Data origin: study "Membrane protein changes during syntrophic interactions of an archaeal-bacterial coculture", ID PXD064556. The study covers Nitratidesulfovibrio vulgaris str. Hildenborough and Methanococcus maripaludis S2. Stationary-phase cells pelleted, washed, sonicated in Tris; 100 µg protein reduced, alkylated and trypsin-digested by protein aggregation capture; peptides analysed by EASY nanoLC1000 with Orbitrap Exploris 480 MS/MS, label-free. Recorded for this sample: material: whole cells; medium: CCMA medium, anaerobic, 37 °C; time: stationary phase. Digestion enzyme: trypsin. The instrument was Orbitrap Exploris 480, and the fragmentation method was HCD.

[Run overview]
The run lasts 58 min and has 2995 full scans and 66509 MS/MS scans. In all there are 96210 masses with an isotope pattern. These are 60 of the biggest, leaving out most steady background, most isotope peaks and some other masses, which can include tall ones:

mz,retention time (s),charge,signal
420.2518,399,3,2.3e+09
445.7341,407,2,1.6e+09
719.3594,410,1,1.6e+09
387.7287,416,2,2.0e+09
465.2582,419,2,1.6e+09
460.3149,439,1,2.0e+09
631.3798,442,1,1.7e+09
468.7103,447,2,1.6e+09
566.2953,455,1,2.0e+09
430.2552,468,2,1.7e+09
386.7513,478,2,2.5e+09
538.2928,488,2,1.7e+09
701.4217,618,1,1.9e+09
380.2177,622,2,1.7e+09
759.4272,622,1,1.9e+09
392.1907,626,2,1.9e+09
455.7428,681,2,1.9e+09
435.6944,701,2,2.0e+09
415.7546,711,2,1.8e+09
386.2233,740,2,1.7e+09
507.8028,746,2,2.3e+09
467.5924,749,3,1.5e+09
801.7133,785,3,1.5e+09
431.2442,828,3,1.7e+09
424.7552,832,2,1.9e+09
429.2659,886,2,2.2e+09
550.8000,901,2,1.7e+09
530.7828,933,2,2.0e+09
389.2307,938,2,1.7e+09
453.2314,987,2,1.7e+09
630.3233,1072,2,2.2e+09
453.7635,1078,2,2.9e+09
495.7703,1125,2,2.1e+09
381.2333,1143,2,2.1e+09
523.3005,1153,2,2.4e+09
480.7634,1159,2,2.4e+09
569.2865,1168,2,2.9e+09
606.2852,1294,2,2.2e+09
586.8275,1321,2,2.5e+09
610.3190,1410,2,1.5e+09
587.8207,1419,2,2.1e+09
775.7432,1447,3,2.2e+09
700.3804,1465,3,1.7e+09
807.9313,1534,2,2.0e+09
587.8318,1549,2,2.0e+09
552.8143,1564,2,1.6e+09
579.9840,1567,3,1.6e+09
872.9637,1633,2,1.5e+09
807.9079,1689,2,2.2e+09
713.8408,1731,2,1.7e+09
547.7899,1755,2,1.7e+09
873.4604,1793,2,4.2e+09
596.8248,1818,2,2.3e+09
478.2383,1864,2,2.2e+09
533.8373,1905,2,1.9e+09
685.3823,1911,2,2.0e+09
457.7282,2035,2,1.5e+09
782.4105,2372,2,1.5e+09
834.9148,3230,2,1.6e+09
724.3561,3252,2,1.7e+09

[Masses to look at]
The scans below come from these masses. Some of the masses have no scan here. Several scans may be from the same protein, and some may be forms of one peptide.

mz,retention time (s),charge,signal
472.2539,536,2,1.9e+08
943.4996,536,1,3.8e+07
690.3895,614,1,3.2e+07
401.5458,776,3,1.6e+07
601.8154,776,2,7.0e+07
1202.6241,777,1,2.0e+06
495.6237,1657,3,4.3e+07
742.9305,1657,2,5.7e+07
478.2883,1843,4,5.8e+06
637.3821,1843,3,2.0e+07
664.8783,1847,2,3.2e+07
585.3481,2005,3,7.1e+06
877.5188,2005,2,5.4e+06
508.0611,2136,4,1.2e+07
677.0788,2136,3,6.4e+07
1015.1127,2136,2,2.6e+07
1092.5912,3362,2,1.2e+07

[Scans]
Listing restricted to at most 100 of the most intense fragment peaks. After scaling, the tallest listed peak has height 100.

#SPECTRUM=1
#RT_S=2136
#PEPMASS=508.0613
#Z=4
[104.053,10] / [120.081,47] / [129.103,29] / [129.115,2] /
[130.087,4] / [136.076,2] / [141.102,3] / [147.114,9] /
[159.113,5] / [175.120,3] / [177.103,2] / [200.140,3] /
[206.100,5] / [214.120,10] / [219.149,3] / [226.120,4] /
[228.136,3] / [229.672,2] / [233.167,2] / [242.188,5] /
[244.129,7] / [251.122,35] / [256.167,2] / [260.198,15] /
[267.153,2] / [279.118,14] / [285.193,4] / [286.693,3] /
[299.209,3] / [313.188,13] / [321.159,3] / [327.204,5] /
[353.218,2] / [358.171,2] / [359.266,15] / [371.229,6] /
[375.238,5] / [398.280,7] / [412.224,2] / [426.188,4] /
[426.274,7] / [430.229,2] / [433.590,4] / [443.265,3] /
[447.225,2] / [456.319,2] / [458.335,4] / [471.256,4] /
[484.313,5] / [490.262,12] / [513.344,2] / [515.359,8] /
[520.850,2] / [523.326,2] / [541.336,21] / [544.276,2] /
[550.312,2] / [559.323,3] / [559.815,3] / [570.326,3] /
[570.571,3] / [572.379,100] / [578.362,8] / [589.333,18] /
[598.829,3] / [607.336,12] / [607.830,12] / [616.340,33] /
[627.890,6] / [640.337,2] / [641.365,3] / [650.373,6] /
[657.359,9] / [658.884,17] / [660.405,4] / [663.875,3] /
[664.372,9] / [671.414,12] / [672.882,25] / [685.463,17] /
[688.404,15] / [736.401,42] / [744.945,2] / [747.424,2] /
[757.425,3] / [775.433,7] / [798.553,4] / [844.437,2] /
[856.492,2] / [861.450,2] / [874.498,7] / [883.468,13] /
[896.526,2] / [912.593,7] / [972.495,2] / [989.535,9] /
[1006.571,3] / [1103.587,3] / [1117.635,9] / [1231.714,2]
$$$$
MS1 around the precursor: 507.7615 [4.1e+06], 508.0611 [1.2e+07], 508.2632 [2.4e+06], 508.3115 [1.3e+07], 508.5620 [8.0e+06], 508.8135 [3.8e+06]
Explained peaks: 120.081 = imm F, 129.103 = y1-18, 130.087 = y1-17, 147.114 = y1, 200.140 = int(NI-28), 214.120 = int(GGV), 228.136 = int(NI), 229.672 = y4^2, 242.188 = b2, 244.129 = int(DK), 256.167 = int(GVV), 260.198 = y2, 286.693 = y6^2, 313.188 = int(GGVV), 327.204 = int(LGGV), 353.218 = b3-18, 358.171 = int(DKN), 359.266 = y3, 371.229 = b3, 430.229 = int(SVDK), 447.225 = int(ELGF), 456.319 = a4, 458.335 = y4, 471.256 = int(DKNI), 484.313 = b4, 513.344 = a5, 515.359 = y5, 520.850 = y10^2, 523.326 = b5-18, 541.336 = b5, 550.312 = b10-18^2, 559.323 = b10^2, 572.379 = y6, 578.362 = y11^2, 607.336 = b11-18^2, 607.830 = b11-17^2, 616.340 = b11^2, 627.890 = y12^2, 663.875 = b12-18^2, 664.372 = b12-17^2, 671.414 = y13^2, 672.882 = b12^2, 685.463 = y7, 688.404 = b6, 744.945 = y14^2, 757.425 = b7-18, 775.433 = b7, 798.553 = y8, 856.492 = b8-18, 874.498 = b8, 912.593 = y9, 972.495 = b9-17, 989.535 = b9, 1117.635 = b10
Assignment: KLELGFSVDKNILGGVVLK
Probability: 0.99

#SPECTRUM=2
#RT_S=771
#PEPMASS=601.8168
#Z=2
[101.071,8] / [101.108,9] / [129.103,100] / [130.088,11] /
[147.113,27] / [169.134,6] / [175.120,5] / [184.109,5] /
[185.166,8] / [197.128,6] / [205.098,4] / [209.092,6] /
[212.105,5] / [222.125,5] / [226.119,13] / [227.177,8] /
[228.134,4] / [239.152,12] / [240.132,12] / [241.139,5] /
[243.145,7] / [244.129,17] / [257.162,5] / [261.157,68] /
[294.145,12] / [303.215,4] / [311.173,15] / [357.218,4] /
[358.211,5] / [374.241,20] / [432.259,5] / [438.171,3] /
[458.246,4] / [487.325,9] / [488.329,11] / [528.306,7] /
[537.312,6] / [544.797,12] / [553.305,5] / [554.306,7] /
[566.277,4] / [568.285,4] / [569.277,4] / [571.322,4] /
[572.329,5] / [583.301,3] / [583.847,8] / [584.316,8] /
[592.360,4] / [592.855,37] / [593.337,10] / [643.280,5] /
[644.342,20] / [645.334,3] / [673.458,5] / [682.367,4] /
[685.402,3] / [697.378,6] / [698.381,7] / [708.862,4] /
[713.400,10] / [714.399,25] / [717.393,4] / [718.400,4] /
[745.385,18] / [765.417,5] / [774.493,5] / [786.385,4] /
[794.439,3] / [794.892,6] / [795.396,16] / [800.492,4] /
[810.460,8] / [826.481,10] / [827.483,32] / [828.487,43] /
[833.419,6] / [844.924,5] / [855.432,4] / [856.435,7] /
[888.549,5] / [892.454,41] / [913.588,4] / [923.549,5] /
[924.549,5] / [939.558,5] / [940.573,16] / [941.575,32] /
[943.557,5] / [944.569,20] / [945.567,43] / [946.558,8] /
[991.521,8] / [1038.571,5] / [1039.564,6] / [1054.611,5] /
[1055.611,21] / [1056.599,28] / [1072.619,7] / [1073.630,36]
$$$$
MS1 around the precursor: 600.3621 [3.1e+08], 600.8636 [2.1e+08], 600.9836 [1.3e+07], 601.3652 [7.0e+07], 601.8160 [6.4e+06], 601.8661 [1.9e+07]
Explained peaks: 101.108 = imm K, 175.120 = y1, 184.109 = a2, 212.105 = b2, 294.145 = b3-17, 303.215 = y2, 311.173 = b3, 432.259 = y3, 458.246 = b4, 544.797 = y9^2, 644.342 = y5, 745.385 = y6, 892.454 = y7, 991.521 = y8
Assignment: NPVFTPDEKR
Probability: 0.90
Further peaks fit a co-eluting peptide: KQGNTALLINK [z=2] - 147.113 = y1, 257.162 = b2, 261.157 = y2, 374.241 = y3, 487.325 = y4, 713.400 = b7, 826.481 = b8, 943.557 = y9

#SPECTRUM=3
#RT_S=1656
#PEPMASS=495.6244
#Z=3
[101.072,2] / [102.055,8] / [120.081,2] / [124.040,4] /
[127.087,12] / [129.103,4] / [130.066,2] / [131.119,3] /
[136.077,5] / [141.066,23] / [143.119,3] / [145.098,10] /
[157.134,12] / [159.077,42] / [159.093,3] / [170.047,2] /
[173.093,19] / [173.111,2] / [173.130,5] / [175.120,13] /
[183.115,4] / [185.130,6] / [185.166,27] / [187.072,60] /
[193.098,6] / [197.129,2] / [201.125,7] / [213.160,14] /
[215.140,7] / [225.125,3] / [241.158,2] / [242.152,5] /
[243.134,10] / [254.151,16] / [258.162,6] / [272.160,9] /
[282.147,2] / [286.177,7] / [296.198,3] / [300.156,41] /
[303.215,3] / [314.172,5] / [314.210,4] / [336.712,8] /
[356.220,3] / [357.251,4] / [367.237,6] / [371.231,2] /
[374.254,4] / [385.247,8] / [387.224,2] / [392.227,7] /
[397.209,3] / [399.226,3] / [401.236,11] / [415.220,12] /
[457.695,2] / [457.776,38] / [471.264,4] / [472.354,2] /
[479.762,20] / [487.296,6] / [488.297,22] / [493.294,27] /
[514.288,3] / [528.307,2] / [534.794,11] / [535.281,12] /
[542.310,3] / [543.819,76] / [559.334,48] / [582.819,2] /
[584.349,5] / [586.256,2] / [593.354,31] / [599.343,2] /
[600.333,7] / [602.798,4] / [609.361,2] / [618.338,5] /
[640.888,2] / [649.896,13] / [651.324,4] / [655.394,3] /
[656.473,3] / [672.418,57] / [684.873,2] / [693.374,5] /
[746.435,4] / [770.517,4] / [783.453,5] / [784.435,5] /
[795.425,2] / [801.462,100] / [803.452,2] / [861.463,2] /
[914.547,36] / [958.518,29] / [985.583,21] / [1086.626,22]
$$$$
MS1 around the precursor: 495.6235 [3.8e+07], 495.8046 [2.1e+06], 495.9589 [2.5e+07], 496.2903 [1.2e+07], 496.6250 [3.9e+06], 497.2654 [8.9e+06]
Explained peaks: 102.055 = imm E, 145.098 = int(TA-28), 157.134 = int(AI-28), 159.077 = a2, 173.093 = int(TA), 173.130 = int(VT-28), 175.120 = y1, 183.115 = int(VT-18), 185.130 = int(AI), 185.166 = int(LV-28), 187.072 = b2, 201.125 = int(VT), 213.160 = int(LV), 215.140 = int(EL-28), 225.125 = int(EL-18), 243.134 = int(EL), 272.160 = a3, 282.147 = b3-18, 286.177 = int(TAI), 296.198 = int(LVT-18), 300.156 = b3, 303.215 = y2, 314.172 = int(AIE), 314.210 = int(LVT), 336.712 = y6^2, 356.220 = int(IEL), 371.231 = a4, 374.254 = y3, 385.247 = int(LVTA), 392.227 = y7-18^2, 399.226 = b4, 401.236 = y7^2, 415.220 = int(TAIE), 457.776 = y8^2, 488.297 = y4, 493.294 = y9^2, 542.310 = y5-17, 543.819 = y10^2, 559.334 = y5, 584.349 = y11-18^2, 593.354 = y11^2, 640.888 = y12-18^2, 649.896 = y12^2, 655.394 = y6-17, 672.418 = y6, 783.453 = y7-18, 784.435 = y7-17, 795.425 = b8-18, 801.462 = y7, 914.547 = y8, 985.583 = y9, 1086.626 = y10
Assignment: GELVTAIELANAKR
Probability: 0.99

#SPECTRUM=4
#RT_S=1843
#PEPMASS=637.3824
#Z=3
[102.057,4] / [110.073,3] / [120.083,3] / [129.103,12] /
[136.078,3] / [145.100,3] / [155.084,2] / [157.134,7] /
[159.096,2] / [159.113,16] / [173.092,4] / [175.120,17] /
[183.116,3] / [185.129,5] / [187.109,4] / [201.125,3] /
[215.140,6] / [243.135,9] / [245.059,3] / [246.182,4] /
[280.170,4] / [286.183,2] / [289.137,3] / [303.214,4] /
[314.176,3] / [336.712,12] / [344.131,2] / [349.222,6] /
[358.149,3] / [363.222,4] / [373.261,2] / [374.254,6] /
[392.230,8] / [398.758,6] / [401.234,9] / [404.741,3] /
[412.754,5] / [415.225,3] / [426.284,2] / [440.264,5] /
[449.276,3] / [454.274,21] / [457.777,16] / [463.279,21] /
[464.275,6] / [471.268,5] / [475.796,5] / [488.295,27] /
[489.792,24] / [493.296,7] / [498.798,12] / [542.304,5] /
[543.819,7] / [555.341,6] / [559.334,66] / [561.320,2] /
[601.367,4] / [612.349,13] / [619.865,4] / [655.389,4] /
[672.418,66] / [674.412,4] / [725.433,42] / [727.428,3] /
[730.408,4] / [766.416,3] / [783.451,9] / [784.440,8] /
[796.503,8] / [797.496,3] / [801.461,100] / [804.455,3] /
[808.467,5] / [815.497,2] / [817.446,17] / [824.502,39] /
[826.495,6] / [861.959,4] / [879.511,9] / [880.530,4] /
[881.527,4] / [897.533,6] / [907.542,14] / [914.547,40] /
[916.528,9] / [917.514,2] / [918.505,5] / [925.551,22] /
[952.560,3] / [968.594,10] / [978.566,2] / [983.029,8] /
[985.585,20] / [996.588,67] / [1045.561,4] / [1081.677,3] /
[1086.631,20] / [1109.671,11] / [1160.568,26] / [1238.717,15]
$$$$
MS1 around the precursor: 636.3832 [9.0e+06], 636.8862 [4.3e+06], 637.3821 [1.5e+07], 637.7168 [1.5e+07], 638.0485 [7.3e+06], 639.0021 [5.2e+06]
Compared with scan 3, this peptide measures about 425.27 Da heavier. The peaks in common include that scan's y7, y7^2, y8, y8^2, y9, y9^2, y10 and y10^2. Moved by the same mass: that scan's b2 to 612.349 (b6 here), b3 to 725.433 (b7 here), b4 to 824.502 (b8 here).
Explained peaks: 102.057 = imm E, 129.103 = a2, 145.100 = int(TA-28), 155.084 = int(TA-18), 157.134 = int(AI-28), 173.092 = int(TA), 175.120 = y1, 185.129 = int(AI), 201.125 = int(VT), 215.140 = int(EL-28), 243.135 = int(EL), 280.170 = y5^2, 303.214 = y2, 336.712 = y6^2, 363.222 = b7^2, 374.254 = y3, 392.230 = y7-18^2, 401.234 = y7^2, 412.754 = b8^2, 426.284 = b4, 454.274 = b9-18^2, 457.777 = y8^2, 463.279 = b9^2, 471.268 = y4-17, 488.295 = y4, 489.792 = b10-18^2, 493.296 = y9^2, 498.798 = b10^2, 542.304 = y5-17, 543.819 = y10^2, 555.341 = b11^2, 559.334 = y5, 612.349 = b6, 619.865 = b12^2, 655.389 = y6-17, 672.418 = y6, 725.433 = b7, 783.451 = y7-18, 784.440 = y7-17, 796.503 = a8, 801.461 = y7, 824.502 = b8, 907.542 = b9-18, 914.547 = y8, 925.551 = b9, 968.594 = a10, 985.585 = y9, 996.588 = b10, 1081.677 = a11, 1086.631 = y10, 1109.671 = b11, 1238.717 = b12
Assignment: GVIRGELVTAIELANAKR
Probability: 0.99

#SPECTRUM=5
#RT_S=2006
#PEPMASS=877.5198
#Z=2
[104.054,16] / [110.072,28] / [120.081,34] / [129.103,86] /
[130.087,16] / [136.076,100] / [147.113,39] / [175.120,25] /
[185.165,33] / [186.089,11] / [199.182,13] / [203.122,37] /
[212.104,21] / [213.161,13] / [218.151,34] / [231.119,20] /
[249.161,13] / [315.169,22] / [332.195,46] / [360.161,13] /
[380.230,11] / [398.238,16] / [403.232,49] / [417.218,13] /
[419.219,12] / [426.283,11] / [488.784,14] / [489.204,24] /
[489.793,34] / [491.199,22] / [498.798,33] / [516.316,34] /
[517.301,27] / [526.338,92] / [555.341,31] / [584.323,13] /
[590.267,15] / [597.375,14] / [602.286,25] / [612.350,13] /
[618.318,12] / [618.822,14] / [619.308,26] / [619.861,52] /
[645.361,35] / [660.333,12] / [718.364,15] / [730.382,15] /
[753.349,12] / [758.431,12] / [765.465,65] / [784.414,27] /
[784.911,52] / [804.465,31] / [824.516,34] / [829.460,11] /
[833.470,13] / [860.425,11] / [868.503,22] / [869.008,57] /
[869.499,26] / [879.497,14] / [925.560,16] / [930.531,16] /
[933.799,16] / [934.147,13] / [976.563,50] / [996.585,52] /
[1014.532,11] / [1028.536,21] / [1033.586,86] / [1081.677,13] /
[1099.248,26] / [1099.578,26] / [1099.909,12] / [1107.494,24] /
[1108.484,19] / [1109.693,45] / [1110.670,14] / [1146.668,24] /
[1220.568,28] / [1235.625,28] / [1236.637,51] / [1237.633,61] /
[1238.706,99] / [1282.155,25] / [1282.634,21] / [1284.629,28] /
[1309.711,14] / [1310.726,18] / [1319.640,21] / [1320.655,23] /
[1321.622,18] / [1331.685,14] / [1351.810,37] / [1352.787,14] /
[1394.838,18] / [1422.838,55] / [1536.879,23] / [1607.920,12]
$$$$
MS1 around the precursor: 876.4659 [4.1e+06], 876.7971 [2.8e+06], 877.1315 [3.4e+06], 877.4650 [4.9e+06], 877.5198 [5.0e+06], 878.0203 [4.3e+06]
Relative to scan 4, this peptide measures about 156.10 Da lighter. Recurring here: scan 4's b4, b6, b9, b10, b10^2, b11^2, b12 and b12^2. Moved by the same mass: that scan's y2 to 147.113 (y1 here), y3 to 218.151 (y2 here), y4 to 332.195 (y3 here), y5 to 403.232 (y4 here), y6 to 516.316 (y5 here).
Explained peaks: 129.103 = a2, 130.087 = y1-17, 147.113 = y1, 218.151 = y2, 315.169 = y3-17, 332.195 = y3, 403.232 = y4, 426.283 = b4, 489.793 = b10-18^2, 498.798 = b10^2, 516.316 = y5, 555.341 = b11^2, 612.350 = b6, 619.861 = b12^2, 645.361 = y6, 804.465 = b16^2, 868.503 = precursor-18^2, 869.008 = precursor-17^2, 925.560 = b9, 930.531 = y9, 996.585 = b10, 1238.706 = b12, 1310.726 = y13-18, 1351.810 = b13, 1394.838 = a14, 1422.838 = b14, 1536.879 = b15, 1607.920 = b16
Assignment: GVIRGELVTAIELANAK
Probability: 0.99

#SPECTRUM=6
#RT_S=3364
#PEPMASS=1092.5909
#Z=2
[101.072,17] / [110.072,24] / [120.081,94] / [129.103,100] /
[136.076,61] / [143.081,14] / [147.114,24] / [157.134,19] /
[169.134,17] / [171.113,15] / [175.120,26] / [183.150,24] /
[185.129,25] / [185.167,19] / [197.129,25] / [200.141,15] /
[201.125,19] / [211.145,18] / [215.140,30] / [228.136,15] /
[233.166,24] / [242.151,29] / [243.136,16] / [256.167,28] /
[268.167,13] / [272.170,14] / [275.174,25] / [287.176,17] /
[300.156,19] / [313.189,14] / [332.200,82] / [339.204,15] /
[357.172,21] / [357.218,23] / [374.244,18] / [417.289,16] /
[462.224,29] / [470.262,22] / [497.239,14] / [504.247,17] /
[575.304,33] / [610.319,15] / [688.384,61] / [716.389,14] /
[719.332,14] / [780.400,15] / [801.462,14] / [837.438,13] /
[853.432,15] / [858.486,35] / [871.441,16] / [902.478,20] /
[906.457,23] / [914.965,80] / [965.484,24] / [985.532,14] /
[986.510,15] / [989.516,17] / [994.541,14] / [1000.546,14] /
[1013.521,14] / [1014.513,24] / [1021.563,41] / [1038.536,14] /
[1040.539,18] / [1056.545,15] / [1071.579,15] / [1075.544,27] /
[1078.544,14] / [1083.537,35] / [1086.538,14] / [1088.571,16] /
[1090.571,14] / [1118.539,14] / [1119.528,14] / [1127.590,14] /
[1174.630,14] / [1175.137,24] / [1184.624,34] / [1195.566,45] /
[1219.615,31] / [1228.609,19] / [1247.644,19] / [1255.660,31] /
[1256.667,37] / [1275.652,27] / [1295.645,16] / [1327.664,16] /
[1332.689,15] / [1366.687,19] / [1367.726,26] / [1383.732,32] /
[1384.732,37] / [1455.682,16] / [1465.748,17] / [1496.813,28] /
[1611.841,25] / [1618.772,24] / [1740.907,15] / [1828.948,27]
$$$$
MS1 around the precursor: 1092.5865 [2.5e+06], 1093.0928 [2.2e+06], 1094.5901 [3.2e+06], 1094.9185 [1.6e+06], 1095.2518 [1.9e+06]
Explained peaks: 101.072 = imm Q, 120.081 = imm F, 129.103 = y1-18, 136.076 = imm Y, 147.114 = y1, 157.134 = a2, 185.129 = b2, 300.156 = int(LDA), 313.189 = int(IQA), 332.200 = b3, 462.224 = y4, 470.262 = int(IQDI), 497.239 = int(YYGI), 504.247 = int(FIQD), 575.304 = y5, 688.384 = y6, 801.462 = b7, 858.486 = y8, 1000.546 = b9, 1021.563 = y9, 1184.624 = y10, 1255.660 = y11, 1256.667 = y11 iso1, 1366.687 = b12-17, 1383.732 = y12, 1384.732 = y12 iso1, 1496.813 = y13, 1611.841 = y14
Assignment: LAFIQDIQAYYGILLDAEK
Probability: 0.99

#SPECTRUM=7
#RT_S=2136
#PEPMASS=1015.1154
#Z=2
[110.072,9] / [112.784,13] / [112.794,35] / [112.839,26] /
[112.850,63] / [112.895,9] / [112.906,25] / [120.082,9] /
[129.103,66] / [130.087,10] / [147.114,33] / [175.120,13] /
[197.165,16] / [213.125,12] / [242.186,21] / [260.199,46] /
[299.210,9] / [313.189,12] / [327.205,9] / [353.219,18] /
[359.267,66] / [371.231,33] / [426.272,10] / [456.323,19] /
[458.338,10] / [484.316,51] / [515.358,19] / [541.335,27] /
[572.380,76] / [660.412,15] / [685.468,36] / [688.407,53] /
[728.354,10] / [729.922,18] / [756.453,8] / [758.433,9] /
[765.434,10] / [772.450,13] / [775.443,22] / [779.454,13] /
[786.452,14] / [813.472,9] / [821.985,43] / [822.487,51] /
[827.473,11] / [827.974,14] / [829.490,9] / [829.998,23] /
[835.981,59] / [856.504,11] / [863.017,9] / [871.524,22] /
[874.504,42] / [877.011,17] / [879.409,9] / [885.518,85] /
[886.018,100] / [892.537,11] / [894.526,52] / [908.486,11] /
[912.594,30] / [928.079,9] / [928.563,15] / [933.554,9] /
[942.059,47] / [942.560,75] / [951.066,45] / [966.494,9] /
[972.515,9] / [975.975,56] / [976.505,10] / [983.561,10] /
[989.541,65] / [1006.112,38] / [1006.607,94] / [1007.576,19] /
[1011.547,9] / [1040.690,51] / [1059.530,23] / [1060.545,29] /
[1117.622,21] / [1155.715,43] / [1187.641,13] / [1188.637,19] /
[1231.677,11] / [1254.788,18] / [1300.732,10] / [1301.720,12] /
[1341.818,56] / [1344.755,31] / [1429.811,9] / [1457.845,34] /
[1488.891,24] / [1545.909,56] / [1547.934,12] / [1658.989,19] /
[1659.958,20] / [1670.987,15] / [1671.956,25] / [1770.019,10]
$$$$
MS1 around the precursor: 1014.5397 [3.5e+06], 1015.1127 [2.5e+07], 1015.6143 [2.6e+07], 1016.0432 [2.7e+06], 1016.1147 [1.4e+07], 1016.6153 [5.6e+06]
Same neutral mass as scan 1, in a different charge state and at about the same time. The peaks in common include that scan's y1, y2, y3, y4, y5, y6, y7 and y9.
Explained peaks: 120.082 = imm F, 129.103 = y1-18, 130.087 = y1-17, 147.114 = y1, 242.186 = b2, 260.199 = y2, 313.189 = int(GGVV), 327.205 = int(LGGV), 353.219 = b3-18, 359.267 = y3, 371.231 = b3, 456.323 = a4, 458.338 = y4, 484.316 = b4, 515.358 = y5, 541.335 = b5, 572.380 = y6, 660.412 = a6, 685.468 = y7, 688.407 = b6, 775.443 = b7, 786.452 = b15^2, 827.473 = b16-17^2, 827.974 = b16-17^2 iso1, 829.998 = y16^2, 835.981 = b16^2, 856.504 = b8-18, 874.504 = b8, 877.011 = b17-17^2, 885.518 = b17^2, 886.018 = y17-17^2, 894.526 = y17^2, 912.594 = y9, 933.554 = b18-17^2, 942.059 = b18^2, 942.560 = y18-17^2, 951.066 = y18^2, 972.515 = b9-17, 989.541 = b9, 1006.112 = precursor-18^2, 1006.607 = precursor-17^2, 1040.690 = y10, 1117.622 = b10, 1155.715 = y11, 1231.677 = b11, 1254.788 = y12, 1341.818 = y13, 1344.755 = b12, 1457.845 = b13, 1488.891 = y14, 1545.909 = y15, 1658.989 = y16, 1770.019 = b17
Assignment: KLELGFSVDKNILGGVVLK
Probability: 0.99

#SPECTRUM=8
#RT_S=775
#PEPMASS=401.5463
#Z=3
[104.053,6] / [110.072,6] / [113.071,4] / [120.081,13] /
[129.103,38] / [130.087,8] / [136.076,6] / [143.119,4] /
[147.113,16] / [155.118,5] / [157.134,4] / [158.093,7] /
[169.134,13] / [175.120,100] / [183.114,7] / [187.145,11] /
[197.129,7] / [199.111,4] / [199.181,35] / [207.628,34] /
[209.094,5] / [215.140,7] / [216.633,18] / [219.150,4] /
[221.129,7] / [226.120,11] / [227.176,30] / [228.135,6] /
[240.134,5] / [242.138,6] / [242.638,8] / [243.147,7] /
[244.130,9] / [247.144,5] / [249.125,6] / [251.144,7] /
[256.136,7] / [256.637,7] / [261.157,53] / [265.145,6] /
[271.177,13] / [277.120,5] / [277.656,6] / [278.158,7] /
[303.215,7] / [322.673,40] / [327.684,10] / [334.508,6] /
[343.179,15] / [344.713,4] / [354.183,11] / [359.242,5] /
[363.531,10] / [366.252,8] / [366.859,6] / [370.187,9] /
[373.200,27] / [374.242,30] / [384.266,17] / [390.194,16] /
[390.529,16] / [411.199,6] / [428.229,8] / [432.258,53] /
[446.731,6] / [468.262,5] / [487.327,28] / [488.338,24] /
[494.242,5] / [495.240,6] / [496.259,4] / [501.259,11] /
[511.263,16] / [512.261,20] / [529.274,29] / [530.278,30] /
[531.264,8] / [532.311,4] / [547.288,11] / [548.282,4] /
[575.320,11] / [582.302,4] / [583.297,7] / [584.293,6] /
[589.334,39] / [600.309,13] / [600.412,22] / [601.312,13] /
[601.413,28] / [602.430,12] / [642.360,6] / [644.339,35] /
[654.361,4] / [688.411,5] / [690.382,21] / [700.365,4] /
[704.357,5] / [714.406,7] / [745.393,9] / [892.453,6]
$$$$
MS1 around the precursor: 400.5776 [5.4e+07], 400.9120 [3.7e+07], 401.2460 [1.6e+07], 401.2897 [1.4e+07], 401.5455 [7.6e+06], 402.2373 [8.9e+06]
Same neutral mass as scan 2, in a different charge state and at about the same time. Shared peaks include scan 2's y1, y2, y3, y5, y6 and y7.
Explained peaks: 120.081 = imm F, 158.093 = y1-17, 175.120 = y1, 207.628 = y3-18^2, 216.633 = y3^2, 265.145 = y4-18^2, 303.215 = y2, 322.673 = y5^2, 363.531 = y9^3, 373.200 = y6^2, 432.258 = y3, 446.731 = y7^2, 529.274 = y4-18, 547.288 = y4, 644.339 = y5, 745.393 = y6, 892.453 = y7
Assignment: NPVFTPDEKR
Probability: 0.99
Further peaks fit a co-eluting peptide: KQGNTALLINK [z=3] - 147.113 = y1, 261.157 = y2, 374.242 = y3, 428.229 = b4, 487.327 = y4, 600.309 = b6, 600.412 = y5

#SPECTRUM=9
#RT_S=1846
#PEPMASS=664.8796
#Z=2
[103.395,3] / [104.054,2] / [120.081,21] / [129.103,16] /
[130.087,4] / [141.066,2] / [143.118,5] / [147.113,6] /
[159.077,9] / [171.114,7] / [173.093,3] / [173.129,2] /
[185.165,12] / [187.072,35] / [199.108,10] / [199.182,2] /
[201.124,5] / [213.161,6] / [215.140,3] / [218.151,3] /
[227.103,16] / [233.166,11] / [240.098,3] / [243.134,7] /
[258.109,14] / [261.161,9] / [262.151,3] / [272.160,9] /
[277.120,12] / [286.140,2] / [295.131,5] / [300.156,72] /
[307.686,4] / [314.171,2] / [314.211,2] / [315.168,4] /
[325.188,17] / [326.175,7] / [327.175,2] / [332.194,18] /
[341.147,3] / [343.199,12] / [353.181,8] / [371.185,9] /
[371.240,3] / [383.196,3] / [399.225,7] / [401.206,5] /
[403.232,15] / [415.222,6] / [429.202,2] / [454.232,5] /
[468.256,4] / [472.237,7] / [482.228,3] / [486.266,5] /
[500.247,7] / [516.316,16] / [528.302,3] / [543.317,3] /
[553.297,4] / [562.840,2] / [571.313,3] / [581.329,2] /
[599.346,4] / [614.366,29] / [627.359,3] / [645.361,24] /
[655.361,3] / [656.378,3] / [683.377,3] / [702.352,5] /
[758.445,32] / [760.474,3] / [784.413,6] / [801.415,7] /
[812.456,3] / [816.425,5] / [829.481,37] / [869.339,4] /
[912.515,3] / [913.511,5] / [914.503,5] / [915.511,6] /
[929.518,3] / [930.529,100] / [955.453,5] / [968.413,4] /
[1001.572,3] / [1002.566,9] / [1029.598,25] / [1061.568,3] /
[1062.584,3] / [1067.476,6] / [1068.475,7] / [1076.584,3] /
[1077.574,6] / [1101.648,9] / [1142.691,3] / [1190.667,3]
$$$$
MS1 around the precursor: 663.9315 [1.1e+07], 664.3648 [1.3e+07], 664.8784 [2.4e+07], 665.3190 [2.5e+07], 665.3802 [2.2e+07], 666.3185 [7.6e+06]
Compared with scan 3, the neutral mass is about 156.11 Da lighter. The peaks in common include that scan's b2, b3 and b4. Moved by the same mass: that scan's y2 to 147.113 (y1 here), y3 to 218.151 (y2 here), y4 to 332.194 (y3 here), y5 to 403.232 (y4 here), y6 to 516.316 (y5 here).
Explained peaks: 129.103 = y1-18, 130.087 = y1-17, 147.113 = y1, 159.077 = a2, 173.093 = int(TA), 185.165 = int(LV-28), 187.072 = b2, 201.124 = y2-17, 213.161 = int(LV), 215.140 = int(EL-28), 218.151 = y2, 243.134 = int(EL), 272.160 = a3, 300.156 = b3, 314.171 = int(AIE), 314.211 = int(LVT), 315.168 = y3-17, 332.194 = y3, 399.225 = b4, 403.232 = y4, 415.222 = int(TAIE), 516.316 = y5, 543.317 = a6, 553.297 = b6-18, 562.840 = y11-18^2, 571.313 = b6, 627.359 = y12-18^2, 645.361 = y6, 758.445 = y7, 812.456 = y8-17, 829.481 = y8, 912.515 = y9-18, 913.511 = y9-17, 930.529 = y9, 1029.598 = y10, 1142.691 = y11
Assignment: GELVTAIELANAK
Probability: 0.99
Further peaks fit a co-eluting peptide: KFAEPEVLFLSDPRVDK [z=3] - 614.366 = y5, 702.352 = b6, 801.415 = b7, 816.425 = y7, 914.503 = b8, 1061.568 = b9, 1076.584 = y9

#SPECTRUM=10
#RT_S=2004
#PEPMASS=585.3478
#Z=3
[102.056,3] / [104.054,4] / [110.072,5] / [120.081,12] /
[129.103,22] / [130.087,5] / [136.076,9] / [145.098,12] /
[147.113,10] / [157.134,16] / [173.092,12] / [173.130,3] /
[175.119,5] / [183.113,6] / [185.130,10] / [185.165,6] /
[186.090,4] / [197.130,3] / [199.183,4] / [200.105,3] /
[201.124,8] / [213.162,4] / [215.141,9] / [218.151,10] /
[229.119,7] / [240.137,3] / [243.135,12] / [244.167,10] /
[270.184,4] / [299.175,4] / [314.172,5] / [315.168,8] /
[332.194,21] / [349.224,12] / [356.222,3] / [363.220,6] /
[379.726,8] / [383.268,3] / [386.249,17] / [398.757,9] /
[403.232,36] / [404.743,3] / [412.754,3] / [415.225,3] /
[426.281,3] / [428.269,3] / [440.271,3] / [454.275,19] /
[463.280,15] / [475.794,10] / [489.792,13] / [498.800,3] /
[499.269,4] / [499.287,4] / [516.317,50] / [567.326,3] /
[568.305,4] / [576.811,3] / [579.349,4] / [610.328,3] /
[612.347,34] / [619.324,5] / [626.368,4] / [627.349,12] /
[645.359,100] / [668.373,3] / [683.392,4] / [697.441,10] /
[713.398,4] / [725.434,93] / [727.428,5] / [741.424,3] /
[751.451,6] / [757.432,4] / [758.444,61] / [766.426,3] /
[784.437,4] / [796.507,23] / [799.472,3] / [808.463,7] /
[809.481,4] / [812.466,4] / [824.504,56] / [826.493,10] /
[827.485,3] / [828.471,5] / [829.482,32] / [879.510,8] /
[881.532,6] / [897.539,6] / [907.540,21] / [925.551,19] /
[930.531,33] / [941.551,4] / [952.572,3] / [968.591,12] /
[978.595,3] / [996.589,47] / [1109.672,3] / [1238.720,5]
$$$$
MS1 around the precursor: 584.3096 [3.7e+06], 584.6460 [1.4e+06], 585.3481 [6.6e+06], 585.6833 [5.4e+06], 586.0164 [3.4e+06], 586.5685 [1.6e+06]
The same neutral mass as scan 5, at another charge and at about the same time. The peaks in common include scan 5's b12, y1, y2, y3, y4, y5, y6 and y9.
Explained peaks: 102.056 = imm E, 129.103 = a2, 130.087 = y1-17, 145.098 = int(TA-28), 147.113 = y1, 157.134 = int(AI-28), 173.092 = int(TA), 185.130 = int(AI), 185.165 = int(VI-28), 186.090 = int(AN), 201.124 = y2-17, 213.162 = int(VI), 215.141 = int(EL-28), 218.151 = y2, 243.135 = int(EL), 270.184 = b3, 299.175 = int(LAN), 314.172 = int(AIE), 315.168 = y3-17, 332.194 = y3, 356.222 = int(IEL), 363.220 = b7^2, 379.726 = y7^2, 403.232 = y4, 412.754 = b8^2, 426.281 = b4, 454.275 = b9-18^2, 463.280 = b9^2, 489.792 = b10-18^2, 498.800 = b10^2, 499.287 = y5-17, 516.317 = y5, 579.349 = precursor-18^3, 612.347 = b6, 627.349 = y6-18, 645.359 = y6, 697.441 = a7, 725.434 = b7, 741.424 = y7-17, 758.444 = y7, 796.507 = a8, 799.472 = y15^2, 824.504 = b8, 829.482 = y8, 907.540 = b9-18, 925.551 = b9, 930.531 = y9, 968.591 = a10, 996.589 = b10, 1109.672 = b11, 1238.720 = b12
Assignment: GVIRGELVTAIELANAK
Probability: 0.99

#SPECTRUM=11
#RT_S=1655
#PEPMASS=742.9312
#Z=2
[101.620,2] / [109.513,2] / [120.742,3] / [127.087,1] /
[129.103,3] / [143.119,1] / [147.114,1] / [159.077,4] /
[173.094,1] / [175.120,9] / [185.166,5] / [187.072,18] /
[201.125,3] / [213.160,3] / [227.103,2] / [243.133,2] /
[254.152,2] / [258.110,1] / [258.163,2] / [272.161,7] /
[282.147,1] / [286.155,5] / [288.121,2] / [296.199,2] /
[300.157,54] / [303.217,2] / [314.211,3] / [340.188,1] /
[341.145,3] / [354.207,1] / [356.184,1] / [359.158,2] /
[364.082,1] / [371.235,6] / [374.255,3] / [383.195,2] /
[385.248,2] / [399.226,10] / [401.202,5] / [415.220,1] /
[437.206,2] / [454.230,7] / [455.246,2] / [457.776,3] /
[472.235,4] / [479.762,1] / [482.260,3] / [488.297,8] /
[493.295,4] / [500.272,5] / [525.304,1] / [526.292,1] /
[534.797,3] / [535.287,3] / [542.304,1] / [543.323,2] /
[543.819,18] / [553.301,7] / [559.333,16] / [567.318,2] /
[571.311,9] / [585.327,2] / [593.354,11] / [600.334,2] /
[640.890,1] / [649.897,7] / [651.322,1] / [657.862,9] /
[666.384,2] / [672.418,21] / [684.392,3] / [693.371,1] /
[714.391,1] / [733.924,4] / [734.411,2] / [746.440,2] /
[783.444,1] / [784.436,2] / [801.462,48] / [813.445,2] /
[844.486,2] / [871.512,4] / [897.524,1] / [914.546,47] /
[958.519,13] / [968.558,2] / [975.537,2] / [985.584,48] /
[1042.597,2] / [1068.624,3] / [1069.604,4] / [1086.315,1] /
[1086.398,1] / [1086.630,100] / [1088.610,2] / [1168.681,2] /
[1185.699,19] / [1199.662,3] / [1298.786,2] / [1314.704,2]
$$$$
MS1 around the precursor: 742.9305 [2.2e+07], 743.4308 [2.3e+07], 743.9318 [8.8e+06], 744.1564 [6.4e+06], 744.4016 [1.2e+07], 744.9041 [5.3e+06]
Same neutral mass as scan 3, in a different charge state and at about the same time. The peaks in common include scan 3's y8, y8^2, y9, y9^2, y10, y10^2, y11^2 and y12^2.
Explained peaks: 159.077 = a2, 173.094 = int(TA), 175.120 = y1, 185.166 = int(LV-28), 187.072 = b2, 201.125 = int(VT), 213.160 = int(LV), 243.133 = int(EL), 272.161 = a3, 282.147 = b3-18, 296.199 = int(LVT-18), 300.157 = b3, 303.217 = y2, 314.211 = int(LVT), 374.255 = y3, 385.248 = int(LVTA), 399.226 = b4, 415.220 = int(TAIE), 457.776 = y8^2, 482.260 = b5-18, 488.297 = y4, 493.295 = y9^2, 500.272 = b5, 542.304 = y5-17, 543.819 = y10^2, 553.301 = b6-18, 559.333 = y5, 571.311 = b6, 593.354 = y11^2, 640.890 = y12-18^2, 649.897 = y12^2, 666.384 = b7-18, 672.418 = y6, 684.392 = b7, 733.924 = precursor-18^2, 734.411 = precursor-17^2, 783.444 = y7-18, 784.436 = y7-17, 801.462 = y7, 813.445 = b8, 897.524 = y8-17, 914.546 = y8, 968.558 = y9-17, 985.584 = y9, 1068.624 = y10-18, 1069.604 = y10-17, 1086.630 = y10, 1168.681 = y11-17, 1185.699 = y11, 1298.786 = y12
Assignment: GELVTAIELANAKR
Probability: 0.99

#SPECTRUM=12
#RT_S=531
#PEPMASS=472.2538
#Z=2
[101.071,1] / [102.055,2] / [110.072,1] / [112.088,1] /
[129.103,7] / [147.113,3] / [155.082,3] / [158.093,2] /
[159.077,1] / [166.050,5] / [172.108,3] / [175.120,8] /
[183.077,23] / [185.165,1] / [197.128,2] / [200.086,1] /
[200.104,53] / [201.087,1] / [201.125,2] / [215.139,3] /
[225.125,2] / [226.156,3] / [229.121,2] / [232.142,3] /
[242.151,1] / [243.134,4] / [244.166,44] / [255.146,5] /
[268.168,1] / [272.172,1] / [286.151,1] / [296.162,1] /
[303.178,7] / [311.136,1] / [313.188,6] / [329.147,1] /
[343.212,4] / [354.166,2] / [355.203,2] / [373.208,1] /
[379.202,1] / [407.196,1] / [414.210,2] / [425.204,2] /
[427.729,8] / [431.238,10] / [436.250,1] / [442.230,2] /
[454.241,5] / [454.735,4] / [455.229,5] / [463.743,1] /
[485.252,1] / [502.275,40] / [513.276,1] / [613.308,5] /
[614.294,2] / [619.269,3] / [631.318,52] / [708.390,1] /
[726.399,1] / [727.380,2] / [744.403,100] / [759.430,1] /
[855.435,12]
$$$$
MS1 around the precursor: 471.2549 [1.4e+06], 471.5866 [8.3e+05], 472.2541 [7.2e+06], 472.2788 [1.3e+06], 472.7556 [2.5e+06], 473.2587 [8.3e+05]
Explained peaks: 101.071 = imm Q, 102.055 = imm E, 112.088 = imm R-17, 158.093 = y1-17, 172.108 = a2, 175.120 = y1, 183.077 = b2-17, 200.104 = b2, 201.087 = int(EA), 215.139 = int(LE-28), 225.125 = int(LE-18), 232.142 = y2, 242.151 = int(QL), 243.134 = int(LE), 286.151 = y3-17, 296.162 = b3-17, 303.178 = y3, 311.136 = int(EAQ-18), 313.188 = b3, 329.147 = int(EAQ), 414.210 = y4-17, 425.204 = b4-17, 427.729 = y8-18^2, 431.238 = y4, 442.230 = b4, 463.743 = precursor-17^2, 485.252 = y5-17, 502.275 = y5, 613.308 = y6-18, 614.294 = y6-17, 631.318 = y6, 726.399 = y7-18, 727.380 = y7-17, 744.403 = y7, 855.435 = y8-17
Assignment: AQLEAQAGR
Probability: 0.99

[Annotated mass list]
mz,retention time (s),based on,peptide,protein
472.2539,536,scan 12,AQLEAQAGR,atpH
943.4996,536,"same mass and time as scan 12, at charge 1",AQLEAQAGR,atpH
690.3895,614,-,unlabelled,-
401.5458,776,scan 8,NPVFTPDEKR,atpH
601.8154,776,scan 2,NPVFTPDEKR,atpH
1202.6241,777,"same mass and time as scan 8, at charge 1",NPVFTPDEKR,atpH
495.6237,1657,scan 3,GELVTAIELANAKR,atpH
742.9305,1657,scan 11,GELVTAIELANAKR,atpH
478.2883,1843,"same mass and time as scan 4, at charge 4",GVIRGELVTAIELANAKR,atpH
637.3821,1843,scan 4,GVIRGELVTAIELANAKR,atpH
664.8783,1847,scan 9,GELVTAIELANAK,atpH
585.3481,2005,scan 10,GVIRGELVTAIELANAK,atpH
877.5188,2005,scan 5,GVIRGELVTAIELANAK,atpH
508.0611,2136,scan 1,KLELGFSVDKNILGGVVLK,atpH
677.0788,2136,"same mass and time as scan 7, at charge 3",KLELGFSVDKNILGGVVLK,atpH
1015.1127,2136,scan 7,KLELGFSVDKNILGGVVLK,atpH
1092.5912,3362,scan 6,LAFIQDIQAYYGILLDAEK,atpH

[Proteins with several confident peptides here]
- Scans 1, 2, 3, 4, 5, 6, 7, 8, 9, 10, 11 and 12: 8 peptides of ATP synthase subunit delta (atpH, Q72E01, Nitratidesulfovibrio vulgaris). These scans cover residues 52-61, 90-126 and 131-158 of its 183 residues.